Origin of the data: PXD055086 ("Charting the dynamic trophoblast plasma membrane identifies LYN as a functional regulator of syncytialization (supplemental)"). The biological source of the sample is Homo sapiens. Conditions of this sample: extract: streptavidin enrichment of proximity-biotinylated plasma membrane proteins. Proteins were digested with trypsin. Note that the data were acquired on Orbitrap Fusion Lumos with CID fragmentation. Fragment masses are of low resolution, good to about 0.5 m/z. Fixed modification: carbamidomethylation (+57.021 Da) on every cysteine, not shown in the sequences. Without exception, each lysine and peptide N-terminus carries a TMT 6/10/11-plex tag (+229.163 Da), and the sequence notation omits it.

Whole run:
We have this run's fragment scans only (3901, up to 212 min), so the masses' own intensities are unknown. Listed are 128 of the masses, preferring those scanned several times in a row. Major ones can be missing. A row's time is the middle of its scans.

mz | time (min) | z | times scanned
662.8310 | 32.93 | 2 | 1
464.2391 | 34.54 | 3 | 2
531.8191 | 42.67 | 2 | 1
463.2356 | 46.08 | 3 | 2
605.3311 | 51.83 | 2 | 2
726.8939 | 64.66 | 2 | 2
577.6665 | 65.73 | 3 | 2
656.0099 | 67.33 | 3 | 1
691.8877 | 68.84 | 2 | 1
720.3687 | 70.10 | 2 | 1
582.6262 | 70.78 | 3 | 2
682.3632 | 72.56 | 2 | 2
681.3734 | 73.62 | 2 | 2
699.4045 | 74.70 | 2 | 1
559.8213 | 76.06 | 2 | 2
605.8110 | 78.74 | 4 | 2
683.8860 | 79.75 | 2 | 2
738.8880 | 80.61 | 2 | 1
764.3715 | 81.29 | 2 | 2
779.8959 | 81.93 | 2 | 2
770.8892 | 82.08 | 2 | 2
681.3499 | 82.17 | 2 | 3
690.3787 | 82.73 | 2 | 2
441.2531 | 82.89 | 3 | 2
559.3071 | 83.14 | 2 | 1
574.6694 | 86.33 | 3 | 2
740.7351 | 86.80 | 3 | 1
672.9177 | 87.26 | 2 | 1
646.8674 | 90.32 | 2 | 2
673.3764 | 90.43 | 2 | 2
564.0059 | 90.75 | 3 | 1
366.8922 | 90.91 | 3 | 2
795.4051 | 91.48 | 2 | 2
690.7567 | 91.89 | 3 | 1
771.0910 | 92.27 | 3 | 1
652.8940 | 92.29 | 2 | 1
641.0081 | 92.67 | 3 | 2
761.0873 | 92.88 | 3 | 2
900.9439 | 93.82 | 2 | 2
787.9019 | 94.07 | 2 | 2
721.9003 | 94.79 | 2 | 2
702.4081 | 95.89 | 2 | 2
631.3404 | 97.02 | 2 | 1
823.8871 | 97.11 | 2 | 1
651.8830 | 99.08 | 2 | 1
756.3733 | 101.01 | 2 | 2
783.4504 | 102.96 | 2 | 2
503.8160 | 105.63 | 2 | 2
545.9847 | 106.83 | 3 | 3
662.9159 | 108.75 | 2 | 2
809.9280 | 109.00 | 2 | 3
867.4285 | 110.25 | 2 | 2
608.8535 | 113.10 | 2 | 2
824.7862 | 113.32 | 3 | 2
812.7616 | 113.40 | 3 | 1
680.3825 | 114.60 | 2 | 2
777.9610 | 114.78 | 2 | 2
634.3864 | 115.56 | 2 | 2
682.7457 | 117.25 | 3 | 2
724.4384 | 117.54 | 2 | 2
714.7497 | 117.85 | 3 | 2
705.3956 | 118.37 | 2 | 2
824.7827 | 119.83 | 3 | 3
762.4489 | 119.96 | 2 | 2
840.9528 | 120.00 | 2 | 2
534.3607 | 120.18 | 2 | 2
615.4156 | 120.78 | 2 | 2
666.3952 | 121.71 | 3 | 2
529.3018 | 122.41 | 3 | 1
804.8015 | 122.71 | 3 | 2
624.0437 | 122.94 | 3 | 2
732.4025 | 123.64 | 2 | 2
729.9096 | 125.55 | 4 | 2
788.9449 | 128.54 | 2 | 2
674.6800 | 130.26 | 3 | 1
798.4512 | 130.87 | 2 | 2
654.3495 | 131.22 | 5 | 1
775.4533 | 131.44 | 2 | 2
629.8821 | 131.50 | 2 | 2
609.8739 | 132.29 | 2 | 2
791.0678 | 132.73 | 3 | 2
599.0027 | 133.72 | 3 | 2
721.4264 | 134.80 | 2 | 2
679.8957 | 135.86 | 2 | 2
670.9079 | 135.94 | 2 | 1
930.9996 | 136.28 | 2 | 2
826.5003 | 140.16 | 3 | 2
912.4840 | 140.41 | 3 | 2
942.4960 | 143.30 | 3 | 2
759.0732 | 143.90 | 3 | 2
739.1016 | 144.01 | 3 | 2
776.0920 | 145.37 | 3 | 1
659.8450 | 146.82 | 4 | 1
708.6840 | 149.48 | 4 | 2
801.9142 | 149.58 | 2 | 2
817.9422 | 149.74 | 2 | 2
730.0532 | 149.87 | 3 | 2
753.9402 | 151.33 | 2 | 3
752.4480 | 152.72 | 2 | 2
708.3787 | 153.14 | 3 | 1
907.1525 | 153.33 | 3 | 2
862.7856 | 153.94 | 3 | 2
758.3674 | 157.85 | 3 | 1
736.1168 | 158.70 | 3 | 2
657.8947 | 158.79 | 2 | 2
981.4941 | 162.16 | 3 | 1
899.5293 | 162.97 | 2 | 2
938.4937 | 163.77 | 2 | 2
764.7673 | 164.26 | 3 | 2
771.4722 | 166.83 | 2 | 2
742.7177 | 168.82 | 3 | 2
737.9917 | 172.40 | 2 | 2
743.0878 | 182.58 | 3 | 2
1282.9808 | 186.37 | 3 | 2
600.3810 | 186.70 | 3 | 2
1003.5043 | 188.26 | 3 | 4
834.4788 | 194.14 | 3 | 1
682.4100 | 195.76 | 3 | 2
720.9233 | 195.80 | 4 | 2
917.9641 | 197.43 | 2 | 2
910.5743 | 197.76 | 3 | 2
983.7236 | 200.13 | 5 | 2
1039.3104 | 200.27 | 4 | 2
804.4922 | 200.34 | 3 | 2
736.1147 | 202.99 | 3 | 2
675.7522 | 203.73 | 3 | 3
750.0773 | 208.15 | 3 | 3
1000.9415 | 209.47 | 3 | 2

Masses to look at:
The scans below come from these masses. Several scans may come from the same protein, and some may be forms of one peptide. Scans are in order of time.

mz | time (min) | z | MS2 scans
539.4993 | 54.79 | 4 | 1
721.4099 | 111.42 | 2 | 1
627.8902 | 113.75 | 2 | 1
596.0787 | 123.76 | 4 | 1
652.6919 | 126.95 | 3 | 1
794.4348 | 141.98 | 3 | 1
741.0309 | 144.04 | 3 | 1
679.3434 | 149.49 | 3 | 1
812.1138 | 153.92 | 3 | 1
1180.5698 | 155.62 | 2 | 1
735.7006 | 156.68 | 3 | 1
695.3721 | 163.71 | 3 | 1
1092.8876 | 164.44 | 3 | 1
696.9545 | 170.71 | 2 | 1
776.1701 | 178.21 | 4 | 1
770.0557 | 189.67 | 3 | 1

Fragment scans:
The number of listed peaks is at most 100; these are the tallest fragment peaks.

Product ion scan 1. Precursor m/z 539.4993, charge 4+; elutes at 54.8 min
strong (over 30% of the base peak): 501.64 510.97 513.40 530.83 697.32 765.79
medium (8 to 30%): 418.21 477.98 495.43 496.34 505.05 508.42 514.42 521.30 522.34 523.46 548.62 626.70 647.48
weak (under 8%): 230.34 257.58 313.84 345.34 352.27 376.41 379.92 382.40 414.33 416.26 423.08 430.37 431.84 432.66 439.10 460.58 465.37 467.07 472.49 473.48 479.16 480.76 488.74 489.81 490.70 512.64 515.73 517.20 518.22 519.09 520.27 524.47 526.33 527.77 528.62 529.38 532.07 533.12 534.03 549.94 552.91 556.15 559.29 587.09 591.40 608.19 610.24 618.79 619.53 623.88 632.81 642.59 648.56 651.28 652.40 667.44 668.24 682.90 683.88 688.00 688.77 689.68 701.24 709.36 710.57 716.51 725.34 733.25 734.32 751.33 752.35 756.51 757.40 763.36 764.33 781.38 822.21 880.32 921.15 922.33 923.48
Interpretation: GYCDHGGQCQHLPSGPR
Probability correct: 0.99
From: Mucin-4 (MUC4, Q99102)
Fragment assignments: y4 at 416.26 | y13^3 at 477.98 | y5-H2O at 495.43 | y5-NH3 at 496.34 | b11^3 at 510.97 | y5 at 513.40 | y5 iso1 at 514.42 | b12^3 at 548.62 | y6 at 626.70 | y12^2 at 647.48 | b4 at 725.34 | b11^2 at 765.79

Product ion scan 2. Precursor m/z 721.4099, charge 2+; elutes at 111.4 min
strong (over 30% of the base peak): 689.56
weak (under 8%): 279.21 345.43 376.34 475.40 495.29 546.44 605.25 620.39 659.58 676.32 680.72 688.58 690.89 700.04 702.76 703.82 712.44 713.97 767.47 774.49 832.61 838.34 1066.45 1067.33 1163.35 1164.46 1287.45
Interpretation: DSM[Oxidation]FGIAVK
Probability correct: 0.90
From: Integrin alpha-6 (ITGA6, P23229)
Fragment assignments: y1 at 376.34 | y2 at 475.40 | y3 at 546.44 | precursor-H2O^2 at 712.44

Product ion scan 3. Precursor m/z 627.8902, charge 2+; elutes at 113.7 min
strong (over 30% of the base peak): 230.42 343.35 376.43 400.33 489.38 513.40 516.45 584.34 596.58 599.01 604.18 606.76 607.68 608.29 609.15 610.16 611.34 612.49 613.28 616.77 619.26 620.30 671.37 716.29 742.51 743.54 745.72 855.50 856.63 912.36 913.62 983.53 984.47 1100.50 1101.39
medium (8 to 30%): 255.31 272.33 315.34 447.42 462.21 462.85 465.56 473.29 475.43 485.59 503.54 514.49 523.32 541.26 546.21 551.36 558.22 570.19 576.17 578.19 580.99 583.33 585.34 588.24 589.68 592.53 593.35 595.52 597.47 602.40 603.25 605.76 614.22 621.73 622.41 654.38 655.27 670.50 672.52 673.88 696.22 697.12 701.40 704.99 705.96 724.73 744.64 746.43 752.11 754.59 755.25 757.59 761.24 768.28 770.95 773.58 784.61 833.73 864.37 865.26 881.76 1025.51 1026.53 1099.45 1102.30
Interpretation: IGLASALQPR
Probability correct: 0.99
From: Mucin-4 (MUC4, Q99102)
Fragment assignments: y2 at 272.33 | a1 at 315.34 | b1 at 343.35 | y3 or b2 at 400.33 | y4 or b3 at 513.40 | y5 or b4 at 584.34 | precursor-H2O^2 at 619.26 | y6 at 671.37 | y6 iso1 at 672.52 | y7 or b6 at 742.51 | y8 at 855.50 | y9 at 912.36 | b8 at 983.53

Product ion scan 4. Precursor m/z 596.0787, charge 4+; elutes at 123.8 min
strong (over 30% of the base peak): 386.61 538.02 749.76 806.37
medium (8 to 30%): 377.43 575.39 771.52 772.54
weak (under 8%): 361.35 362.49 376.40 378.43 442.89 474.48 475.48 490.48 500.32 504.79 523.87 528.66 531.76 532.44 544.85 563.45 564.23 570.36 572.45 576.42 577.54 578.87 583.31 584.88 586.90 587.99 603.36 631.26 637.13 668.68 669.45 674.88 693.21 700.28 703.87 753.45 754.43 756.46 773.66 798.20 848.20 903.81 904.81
Interpretation: VEHESFEEPALIPVTLSVR
Probability correct: 0.99
From: Nectin-2 (NECTIN2, Q92692)
Fragment assignments: y3 at 361.35 | y3 iso1 at 362.49 | y7-H2O^2 at 377.43 | y7^2 at 386.61 | y4 at 474.48 | y4 iso1 at 475.48 | y5 at 575.39 | y5 iso1 at 576.42 | b11^2 at 749.76 | y7 at 771.52 | y7 iso1 at 772.54 | b12^2 at 806.37

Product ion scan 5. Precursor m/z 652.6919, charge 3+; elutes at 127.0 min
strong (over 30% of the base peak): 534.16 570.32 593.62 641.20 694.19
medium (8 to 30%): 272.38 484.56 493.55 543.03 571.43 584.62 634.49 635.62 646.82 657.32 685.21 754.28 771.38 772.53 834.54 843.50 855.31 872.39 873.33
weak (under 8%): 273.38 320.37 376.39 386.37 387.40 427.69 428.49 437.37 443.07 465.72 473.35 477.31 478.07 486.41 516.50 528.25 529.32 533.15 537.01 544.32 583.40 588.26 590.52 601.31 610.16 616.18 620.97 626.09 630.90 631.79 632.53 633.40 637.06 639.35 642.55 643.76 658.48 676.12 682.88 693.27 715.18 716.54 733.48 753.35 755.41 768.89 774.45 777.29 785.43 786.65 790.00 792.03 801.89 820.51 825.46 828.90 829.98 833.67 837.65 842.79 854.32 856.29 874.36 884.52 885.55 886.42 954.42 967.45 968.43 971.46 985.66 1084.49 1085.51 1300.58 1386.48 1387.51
Interpretation: DIALEITVTNSPSNPR
Probability correct: 0.99
From: Integrin alpha-6 (ITGA6, P23229)
Fragment assignments: y4 at 473.35 | y9^2 at 486.41 | b7^2 at 493.55 | b8-H2O^2 at 534.16 | y10^2 at 537.01 | b8^2 at 543.03 | y5 at 570.32 | y5 iso1 at 571.43 | b9^2 or y11^2 at 593.62 | y6-H2O at 639.35 | b10-H2O^2 at 641.20 | precursor-H2O^3 at 646.82 | y6 at 657.32 | y6 iso1 at 658.48 | b11^2 at 694.19 | y7-NH3 at 754.28 | y7-NH3 iso1 at 755.41 | y7 at 771.38 | y7 iso1 at 772.53 | y8-NH3 at 855.31 | y8-NH3 iso1 at 856.29 | y8 at 872.39 | y8 iso1 at 873.33 | b6 at 884.52 | b6 iso1 at 885.55 | y9 at 971.46 | b7 at 985.66

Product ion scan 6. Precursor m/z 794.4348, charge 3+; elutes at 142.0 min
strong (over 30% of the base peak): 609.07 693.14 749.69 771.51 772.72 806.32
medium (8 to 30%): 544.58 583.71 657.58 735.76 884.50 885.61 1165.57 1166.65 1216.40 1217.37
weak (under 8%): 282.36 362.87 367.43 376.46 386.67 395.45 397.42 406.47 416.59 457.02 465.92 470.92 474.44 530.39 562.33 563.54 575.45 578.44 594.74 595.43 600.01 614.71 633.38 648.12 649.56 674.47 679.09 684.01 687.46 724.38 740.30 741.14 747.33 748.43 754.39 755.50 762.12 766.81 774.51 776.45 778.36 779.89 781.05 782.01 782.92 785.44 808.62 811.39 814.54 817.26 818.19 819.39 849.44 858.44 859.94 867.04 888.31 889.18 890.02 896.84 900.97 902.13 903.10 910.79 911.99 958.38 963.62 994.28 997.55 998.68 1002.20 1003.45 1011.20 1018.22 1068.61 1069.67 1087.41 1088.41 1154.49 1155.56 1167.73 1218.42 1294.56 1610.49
Same neutral mass as scan 4, at another charge, but 18 min later. Recurring here: that scan's b11^2, b12^2, y5 and y7.
Interpretation: VEHESFEEPALIPVTLSVR
Probability correct: 0.99
From: Nectin-2 (NECTIN2, Q92692)
Fragment assignments: b7^2 at 544.58 | y5 at 575.45 | y11^2 at 583.71 | b3 at 595.43 | b8^2 at 609.07 | b9^2 at 657.58 | b10^2 at 693.14 | b4 at 724.38 | b11-H2O^2 at 740.30 | b11^2 at 749.69 | y7-NH3 at 754.39 | y7 at 771.51 | b12^2 at 806.32 | b5 at 811.39 | y8 at 884.50 | y8 iso1 at 885.61 | b6 at 958.38 | y9 at 997.55 | y9 iso1 at 998.68 | y10 at 1068.61 | y10 iso1 at 1069.67 | b7 at 1087.41 | b7 iso1 at 1088.41 | y11 at 1165.57 | y11 iso1 at 1166.65 | b8 at 1216.40 | b8 iso1 at 1217.37 | y12 at 1294.56

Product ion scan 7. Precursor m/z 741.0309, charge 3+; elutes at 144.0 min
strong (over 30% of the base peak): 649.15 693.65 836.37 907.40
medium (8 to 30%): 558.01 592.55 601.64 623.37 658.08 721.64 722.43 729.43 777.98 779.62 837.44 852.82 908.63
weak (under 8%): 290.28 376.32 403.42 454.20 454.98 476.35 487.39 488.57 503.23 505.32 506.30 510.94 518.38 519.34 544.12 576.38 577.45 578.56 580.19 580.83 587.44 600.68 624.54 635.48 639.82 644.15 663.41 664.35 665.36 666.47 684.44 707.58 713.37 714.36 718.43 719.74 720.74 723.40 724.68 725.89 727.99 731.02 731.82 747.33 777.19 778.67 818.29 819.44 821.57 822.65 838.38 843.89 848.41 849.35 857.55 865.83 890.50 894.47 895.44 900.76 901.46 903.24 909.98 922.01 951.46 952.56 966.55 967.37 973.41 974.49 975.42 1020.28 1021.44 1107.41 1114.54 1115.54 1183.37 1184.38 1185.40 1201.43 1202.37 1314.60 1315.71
Interpretation: GISPYFGYSIAGNM[Oxidation]DLDR
Probability correct: 0.99
From: Integrin alpha-6 (ITGA6, P23229)
Fragment assignments: y2 at 290.28 | b3 at 487.39 | b3 iso1 at 488.57 | y9^2 at 510.94 | y4 at 518.38 | y4 iso1 at 519.34 | b8^2 at 558.01 | b9-H2O^2 at 592.55 | b9^2 at 601.64 | b10-H2O^2 at 649.15 | b10^2 at 658.08 | y12^2 at 664.35 | y5 at 665.36 | y5 iso1 at 666.47 | b11^2 at 693.65 | b5-H2O or y13-NH3^2 at 729.43 | y7 at 836.37 | y7 iso1 at 837.44 | b14^2 at 852.82 | b6 at 894.47 | b6 iso1 at 895.44 | y8 at 907.40 | b7 at 951.46 | b7 iso1 at 952.56 | b8 at 1114.54 | b8 iso1 at 1115.54

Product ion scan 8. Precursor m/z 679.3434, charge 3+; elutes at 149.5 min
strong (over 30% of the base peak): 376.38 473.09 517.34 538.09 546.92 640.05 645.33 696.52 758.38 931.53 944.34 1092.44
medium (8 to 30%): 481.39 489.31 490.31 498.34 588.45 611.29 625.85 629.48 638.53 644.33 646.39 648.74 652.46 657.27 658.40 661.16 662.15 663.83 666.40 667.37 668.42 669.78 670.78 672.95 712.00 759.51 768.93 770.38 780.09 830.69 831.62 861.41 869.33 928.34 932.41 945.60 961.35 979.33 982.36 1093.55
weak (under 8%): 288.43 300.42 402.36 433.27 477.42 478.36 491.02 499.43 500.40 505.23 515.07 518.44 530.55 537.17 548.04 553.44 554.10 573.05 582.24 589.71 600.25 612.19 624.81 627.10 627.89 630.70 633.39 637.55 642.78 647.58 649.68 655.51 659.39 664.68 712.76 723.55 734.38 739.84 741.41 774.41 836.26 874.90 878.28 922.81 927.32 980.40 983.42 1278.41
Interpretation: VCMEETLWLQDNIR
Probability correct: 0.99
From: Integrin alpha-6 (ITGA6, P23229)
Fragment assignments: y3 at 402.36 | y7^2 at 473.09 | b2 at 489.31 | y4 at 517.34 | y4 iso1 at 518.44 | b7-H2O^2 at 538.09 | b7^2 at 546.92 | b8^2 at 640.05 | y10^2 at 644.33 | y5 at 645.33 | y5 iso1 at 646.39 | b9^2 at 696.52 | y6-NH3 at 741.41 | y6 at 758.38 | y6 iso1 at 759.51 | y12^2 at 774.41 | b12^2 at 874.90 | b5 at 878.28 | b13^2 at 931.53 | y7 at 944.34 | b6-H2O at 961.35 | b6 at 979.33 | b6 iso1 at 980.40 | b7 at 1092.44 | b7 iso1 at 1093.55

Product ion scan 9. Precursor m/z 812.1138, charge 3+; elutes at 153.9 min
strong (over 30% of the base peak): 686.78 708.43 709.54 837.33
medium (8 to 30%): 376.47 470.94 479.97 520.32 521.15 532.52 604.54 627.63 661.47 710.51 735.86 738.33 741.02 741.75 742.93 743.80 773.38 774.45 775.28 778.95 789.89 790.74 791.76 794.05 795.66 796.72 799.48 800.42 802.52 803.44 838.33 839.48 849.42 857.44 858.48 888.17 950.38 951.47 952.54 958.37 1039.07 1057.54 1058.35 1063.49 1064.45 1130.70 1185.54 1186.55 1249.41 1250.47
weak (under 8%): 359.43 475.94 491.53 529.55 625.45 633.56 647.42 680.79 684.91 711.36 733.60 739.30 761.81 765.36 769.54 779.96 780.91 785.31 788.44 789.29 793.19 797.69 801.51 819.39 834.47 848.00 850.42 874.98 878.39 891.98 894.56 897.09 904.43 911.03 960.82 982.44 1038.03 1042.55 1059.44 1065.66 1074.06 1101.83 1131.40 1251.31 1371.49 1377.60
Interpretation: SSSLGPVTVQWLLEPHDAIR
Probability correct: 0.99
From: Mucin-4 (MUC4, Q99102)
Fragment assignments: y10^2 at 625.45 | b11^2 at 686.78 | y6 at 708.43 | y6 iso1 at 709.54 | b12^2 at 742.93 | y13^2 at 789.89 | b13^2 at 799.48 | y7-H2O at 819.39 | y7 at 837.33 | y7 iso1 at 838.33 | b7 at 857.44 | y8 at 950.38 | y8 iso1 at 951.47 | b8 at 958.37 | b9 at 1057.54 | b9 iso1 at 1058.35 | y9 at 1063.49 | y9 iso1 at 1064.45 | b18^2 at 1074.06 | b19^2 at 1130.70 | b10 at 1185.54 | b10 iso1 at 1186.55 | y11 at 1377.60

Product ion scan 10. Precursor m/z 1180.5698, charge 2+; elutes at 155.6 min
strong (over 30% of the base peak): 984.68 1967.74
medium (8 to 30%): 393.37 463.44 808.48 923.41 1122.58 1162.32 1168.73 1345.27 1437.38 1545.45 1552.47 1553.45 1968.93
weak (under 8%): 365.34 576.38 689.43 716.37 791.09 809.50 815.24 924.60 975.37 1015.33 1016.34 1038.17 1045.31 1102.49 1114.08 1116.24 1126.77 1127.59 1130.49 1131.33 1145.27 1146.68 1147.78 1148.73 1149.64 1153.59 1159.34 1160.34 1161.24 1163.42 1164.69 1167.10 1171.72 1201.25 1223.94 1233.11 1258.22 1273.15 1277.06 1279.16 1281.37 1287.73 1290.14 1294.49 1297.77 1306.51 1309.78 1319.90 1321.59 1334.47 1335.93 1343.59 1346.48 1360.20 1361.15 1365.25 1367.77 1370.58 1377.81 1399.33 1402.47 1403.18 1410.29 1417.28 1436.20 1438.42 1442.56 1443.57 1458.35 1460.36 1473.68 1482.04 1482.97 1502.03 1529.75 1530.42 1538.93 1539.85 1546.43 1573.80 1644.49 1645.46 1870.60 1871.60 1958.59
Interpretation: YPPEVSISGYDDNWYLGR
Probability correct: 0.99
From: Nectin-2 (NECTIN2, Q92692)
Fragment assignments: b1 at 393.37 | b4 at 716.37 | y6 at 808.48 | y6 iso1 at 809.50 | b5 at 815.24 | y7 at 923.41 | y7 iso1 at 924.60 | y17^2 at 984.68 | b7 at 1015.33 | y8 at 1038.17 | b8 at 1102.49 | b9 at 1159.34 | y9 at 1201.25 | y10 at 1258.22 | y11 at 1345.27 | b11 at 1437.38 | b11 iso1 at 1438.42 | y12 at 1458.35 | y13 at 1545.45 | y13 iso1 at 1546.43 | b12 at 1552.47 | b12 iso1 at 1553.45 | y14 at 1644.49 | y14 iso1 at 1645.46 | y16 at 1870.60 | y16 iso1 at 1871.60 | y17 at 1967.74 | y17 iso1 at 1968.93

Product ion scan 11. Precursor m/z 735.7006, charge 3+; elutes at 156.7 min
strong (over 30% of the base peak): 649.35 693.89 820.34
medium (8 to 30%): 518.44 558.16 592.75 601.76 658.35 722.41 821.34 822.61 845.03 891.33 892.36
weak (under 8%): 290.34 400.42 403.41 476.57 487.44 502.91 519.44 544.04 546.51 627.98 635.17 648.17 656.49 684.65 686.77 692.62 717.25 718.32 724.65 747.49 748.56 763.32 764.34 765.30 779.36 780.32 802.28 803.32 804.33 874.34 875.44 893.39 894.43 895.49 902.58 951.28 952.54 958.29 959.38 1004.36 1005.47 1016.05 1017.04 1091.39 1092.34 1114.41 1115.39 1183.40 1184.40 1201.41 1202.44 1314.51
Relative to scan 7, this peptide measures about 15.99 Da lighter. Shared peaks include scan 7's b8, b8^2, b9^2, y2 and y4. Shifted by that mass: that scan's y5 to 649.35, y7 to 820.34, y8 to 891.33.
Interpretation: GISPYFGYSIAGNMDLDR
Probability correct: 0.99
From: Integrin alpha-6 (ITGA6, P23229)
Fragment assignments: y2 at 290.34 | y3 at 403.41 | y4 at 518.44 | y4 iso1 at 519.44 | b8^2 at 558.16 | b9-H2O^2 or b9-NH3^2 at 592.75 | b9^2 at 601.76 | y5 at 649.35 | b5 at 747.49 | b5 iso1 at 748.56 | y6 at 763.32 | y6 iso1 at 764.34 | y7-NH3 at 803.32 | y7-NH3 iso1 at 804.33 | y7 at 820.34 | y7 iso1 at 821.34 | y8-NH3 at 874.34 | y8-NH3 iso1 at 875.44 | y8 at 891.33 | y8 iso1 at 892.36 | b8 at 1114.41 | b8 iso1 at 1115.39

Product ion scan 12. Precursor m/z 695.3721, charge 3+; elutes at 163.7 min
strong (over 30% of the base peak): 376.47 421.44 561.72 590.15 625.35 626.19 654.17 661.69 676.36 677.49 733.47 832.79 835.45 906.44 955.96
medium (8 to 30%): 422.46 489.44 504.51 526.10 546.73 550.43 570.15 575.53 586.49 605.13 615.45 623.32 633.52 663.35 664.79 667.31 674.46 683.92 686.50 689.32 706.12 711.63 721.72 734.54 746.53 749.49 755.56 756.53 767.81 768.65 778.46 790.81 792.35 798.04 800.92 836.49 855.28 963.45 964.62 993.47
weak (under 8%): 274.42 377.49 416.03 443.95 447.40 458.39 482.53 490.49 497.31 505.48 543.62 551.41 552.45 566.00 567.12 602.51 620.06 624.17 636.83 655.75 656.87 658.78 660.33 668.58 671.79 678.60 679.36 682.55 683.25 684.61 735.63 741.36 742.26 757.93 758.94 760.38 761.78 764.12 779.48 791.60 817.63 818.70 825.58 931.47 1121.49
Interpretation: GVSLFPYGAGAGDLEFVR
Probability correct: 0.99
From: Mucin-4 (MUC4, Q99102)
Fragment assignments: y3 at 421.44 | y3 iso1 at 422.46 | y11^2 at 546.73 | y4 at 550.43 | y4 iso1 at 551.41 | b9^2 at 561.72 | b4 at 586.49 | b10^2 at 590.15 | b11^2 at 625.35 | b12^2 at 654.17 | y5 at 663.35 | y13^2 at 676.36 | b13^2 at 711.63 | b5 at 733.47 | b5 iso1 at 734.54 | y6-H2O at 760.38 | b14^2 at 767.81 | y6 at 778.46 | y6 iso1 at 779.48 | b15^2 at 832.79 | y7 at 835.45 | y7 iso1 at 836.49 | y8 at 906.44 | b17^2 at 955.96 | y9 at 963.45 | y9 iso1 at 964.62 | b7 at 993.47

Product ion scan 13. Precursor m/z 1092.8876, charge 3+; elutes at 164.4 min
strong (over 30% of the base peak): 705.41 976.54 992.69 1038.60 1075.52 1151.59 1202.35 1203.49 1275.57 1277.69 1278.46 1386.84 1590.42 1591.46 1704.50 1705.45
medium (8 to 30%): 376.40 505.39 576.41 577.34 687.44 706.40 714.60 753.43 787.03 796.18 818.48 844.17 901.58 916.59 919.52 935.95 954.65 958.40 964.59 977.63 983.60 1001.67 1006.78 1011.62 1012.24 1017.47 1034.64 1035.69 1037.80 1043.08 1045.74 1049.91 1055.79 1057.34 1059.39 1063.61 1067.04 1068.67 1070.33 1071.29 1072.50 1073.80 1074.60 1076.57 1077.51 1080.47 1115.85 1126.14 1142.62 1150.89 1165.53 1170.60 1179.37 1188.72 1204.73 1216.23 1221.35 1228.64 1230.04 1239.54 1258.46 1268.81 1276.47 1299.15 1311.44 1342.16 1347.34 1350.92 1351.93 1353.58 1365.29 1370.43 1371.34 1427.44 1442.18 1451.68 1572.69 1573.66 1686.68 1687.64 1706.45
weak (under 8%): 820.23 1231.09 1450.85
Interpretation: SCFEYTANPAGYNPSISIVGTLEAEK
Probability correct: 0.99
From: Integrin alpha-6 (ITGA6, P23229)
Fragment assignments: y1 at 376.40 | y2 at 505.39 | y3 at 576.41 | y3 iso1 at 577.34 | y4-H2O at 687.44 | y4 at 705.41 | y4 iso1 at 706.40 | b4 at 753.43 | y13^2 at 787.03 | y5 at 818.48 | b14^2 or y6-H2O at 901.58 | b5 or y15-H2O^2 at 916.59 | y6 at 919.52 | y7 at 976.54 | y7 iso1 at 977.63 | b16-H2O^2 at 992.69 | b16^2 at 1001.67 | b6 at 1017.47 | y8 at 1075.52 | y8 iso1 at 1076.57 | y9-H2O or b20-H2O^2 at 1170.60 | y9 at 1188.72 | b8 at 1202.35 | b8 iso1 at 1203.49 | b21^2 at 1230.04 | y10 at 1275.57 | y10 iso1 at 1276.47 | b22-H2O^2 at 1277.69 | b10-NH3 at 1353.58 | b10 at 1370.43 | b10 iso1 at 1371.34 | b24^2 at 1386.84 | b11 at 1427.44 | b12-H2O or y13 at 1572.69 | b12-NH3 at 1573.66 | b13 at 1704.50 | b13 iso1 at 1705.45

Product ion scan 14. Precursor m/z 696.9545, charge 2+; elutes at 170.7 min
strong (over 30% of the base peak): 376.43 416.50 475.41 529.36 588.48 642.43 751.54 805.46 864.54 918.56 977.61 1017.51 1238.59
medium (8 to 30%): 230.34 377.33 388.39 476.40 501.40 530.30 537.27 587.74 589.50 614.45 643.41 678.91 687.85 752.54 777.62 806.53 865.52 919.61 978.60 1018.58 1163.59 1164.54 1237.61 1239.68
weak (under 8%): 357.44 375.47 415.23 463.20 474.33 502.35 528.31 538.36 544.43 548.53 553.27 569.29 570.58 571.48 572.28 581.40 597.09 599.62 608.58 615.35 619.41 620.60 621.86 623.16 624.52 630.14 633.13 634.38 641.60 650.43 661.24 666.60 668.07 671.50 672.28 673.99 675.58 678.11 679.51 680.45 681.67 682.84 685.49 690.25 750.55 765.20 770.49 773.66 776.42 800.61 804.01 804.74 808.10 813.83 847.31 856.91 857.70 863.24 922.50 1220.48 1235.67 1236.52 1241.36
Interpretation: WLLYLVK
Probability correct: 0.99
From: Integrin alpha-6 (ITGA6, P23229)
Fragment assignments: y1 or y4^2 at 376.43 | a1 at 388.39 | y2 at 475.41 | y2 iso1 at 476.40 | a2 at 501.40 | b2 at 529.36 | b2 iso1 at 530.30 | y3 at 588.48 | y3 iso1 at 589.50 | a3 at 614.45 | b3-H2O at 624.52 | b3 at 642.43 | b3 iso1 at 643.41 | precursor-H2O^2 at 687.85 | y4 at 751.54 | y4 iso1 at 752.54 | b4 at 805.46 | b4 iso1 at 806.53 | y5 at 864.54 | y5 iso1 at 865.52 | b5 at 918.56 | b5 iso1 at 919.61 | y6 at 977.61 | y6 iso1 at 978.60 | b6 at 1017.51 | b6 iso1 at 1018.58

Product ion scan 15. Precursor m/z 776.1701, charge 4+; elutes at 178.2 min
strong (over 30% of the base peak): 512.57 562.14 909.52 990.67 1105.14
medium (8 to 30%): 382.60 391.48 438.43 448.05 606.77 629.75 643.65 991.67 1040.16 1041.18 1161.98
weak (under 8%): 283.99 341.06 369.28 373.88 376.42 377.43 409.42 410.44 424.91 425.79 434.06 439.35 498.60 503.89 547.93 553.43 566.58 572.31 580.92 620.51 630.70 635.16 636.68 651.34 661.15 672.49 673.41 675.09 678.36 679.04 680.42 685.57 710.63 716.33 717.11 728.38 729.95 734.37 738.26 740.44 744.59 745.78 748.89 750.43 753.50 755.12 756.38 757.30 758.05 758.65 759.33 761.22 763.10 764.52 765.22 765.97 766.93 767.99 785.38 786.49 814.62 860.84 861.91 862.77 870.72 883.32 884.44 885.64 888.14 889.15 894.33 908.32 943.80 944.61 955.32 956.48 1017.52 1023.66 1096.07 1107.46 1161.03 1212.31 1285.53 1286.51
Interpretation: AHQNTLEVYPPFLFFLAVGGVYHPR
Probability correct: 0.99
From: Glutathione S-transferase 3, mitochondrial (MGST3, O14880)
Fragment assignments: b5^2 at 391.48 | b2 at 438.43 | b6^2 at 448.05 | b7^2 at 512.57 | b8^2 at 562.14 | y4 at 572.31 | y16^3 at 606.77 | b9^2 at 643.65 | y6 at 728.38 | y7 at 785.38 | y7 iso1 at 786.49 | b13^2 at 870.72 | y8 at 884.44 | y8 iso1 at 885.64 | y17^2 at 990.67 | b15^2 at 1017.52 | y18^2 at 1040.16 | b9 at 1285.53 | b9 iso1 at 1286.51

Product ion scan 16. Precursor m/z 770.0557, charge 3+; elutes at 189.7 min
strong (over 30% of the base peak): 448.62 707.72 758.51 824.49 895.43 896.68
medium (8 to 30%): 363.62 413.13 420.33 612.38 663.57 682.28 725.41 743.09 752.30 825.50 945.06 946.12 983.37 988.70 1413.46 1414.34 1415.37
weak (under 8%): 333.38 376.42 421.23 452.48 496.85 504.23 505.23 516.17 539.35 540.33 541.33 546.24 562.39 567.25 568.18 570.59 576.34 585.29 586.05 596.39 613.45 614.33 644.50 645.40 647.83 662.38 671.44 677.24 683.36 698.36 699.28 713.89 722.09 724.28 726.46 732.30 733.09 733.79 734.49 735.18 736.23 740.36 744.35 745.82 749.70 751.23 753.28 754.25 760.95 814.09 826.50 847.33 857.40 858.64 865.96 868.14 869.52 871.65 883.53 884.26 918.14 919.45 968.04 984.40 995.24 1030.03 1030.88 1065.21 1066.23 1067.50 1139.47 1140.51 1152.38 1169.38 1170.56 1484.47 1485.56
Interpretation: DPVALVAPFWDDADFSTGR
Probability correct: 0.99
From: Mucin-4 (MUC4, Q99102)
Fragment assignments: y4 at 420.33 | y4 iso1 at 421.23 | b3 at 541.33 | y5 at 567.25 | y10^2 at 585.29 | b4 at 612.38 | b4 iso1 at 613.45 | b10^2 at 663.57 | y6 at 682.28 | y6 iso1 at 683.36 | y12^2 at 707.72 | b5 at 725.41 | b5 iso1 at 726.46 | y13^2 at 743.09 | b6 at 824.49 | b6 iso1 at 825.50 | b7 at 895.43 | b15^2 at 945.06 | y9 at 983.37 | y9 iso1 at 984.40 | b16^2 at 988.70 | b18^2 at 1067.50 | y10 at 1169.38 | y12 at 1413.46 | y12 iso1 at 1414.34

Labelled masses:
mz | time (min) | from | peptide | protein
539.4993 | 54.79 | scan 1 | GYCDHGGQCQHLPSGPR | MUC4
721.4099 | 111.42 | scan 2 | DSM[Oxidation]FGIAVK | ITGA6
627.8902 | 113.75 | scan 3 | IGLASALQPR | MUC4
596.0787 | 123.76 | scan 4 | VEHESFEEPALIPVTLSVR | NECTIN2
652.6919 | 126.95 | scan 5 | DIALEITVTNSPSNPR | ITGA6
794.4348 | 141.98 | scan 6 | VEHESFEEPALIPVTLSVR | NECTIN2
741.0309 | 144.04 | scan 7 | GISPYFGYSIAGNM[Oxidation]DLDR | ITGA6
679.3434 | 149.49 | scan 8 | VCMEETLWLQDNIR | ITGA6
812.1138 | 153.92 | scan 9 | SSSLGPVTVQWLLEPHDAIR | MUC4
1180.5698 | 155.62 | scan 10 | YPPEVSISGYDDNWYLGR | NECTIN2
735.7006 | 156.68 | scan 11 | GISPYFGYSIAGNMDLDR | ITGA6
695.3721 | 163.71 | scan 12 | GVSLFPYGAGAGDLEFVR | MUC4
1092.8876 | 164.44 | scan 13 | SCFEYTANPAGYNPSISIVGTLEAEK | ITGA6
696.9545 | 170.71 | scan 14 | WLLYLVK | ITGA6
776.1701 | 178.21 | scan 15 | AHQNTLEVYPPFLFFLAVGGVYHPR | MGST3
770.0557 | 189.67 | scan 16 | DPVALVAPFWDDADFSTGR | MUC4

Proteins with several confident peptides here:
- Scans 1, 3, 9, 12 and 16: 5 peptides of Mucin-4 (MUC4, Q99102). These scans cover residues 4315-4332, 4390-4408, 4744-4763, 5021-5030 and 5327-5343 of its 5412 residues.
- Scans 2, 5, 7, 8, 11, 13 and 14: 6 peptides of Integrin alpha-6 (ITGA6, P23229). These scans cover residues 413-421, 466-483, 540-565, 600-613, 710-725 and 903-909 of its 1130 residues.
- Scans 4, 6 and 10: 2 peptides of Nectin-2 (NECTIN2, Q92692). These scans cover residues 240-276 of its 538 residues.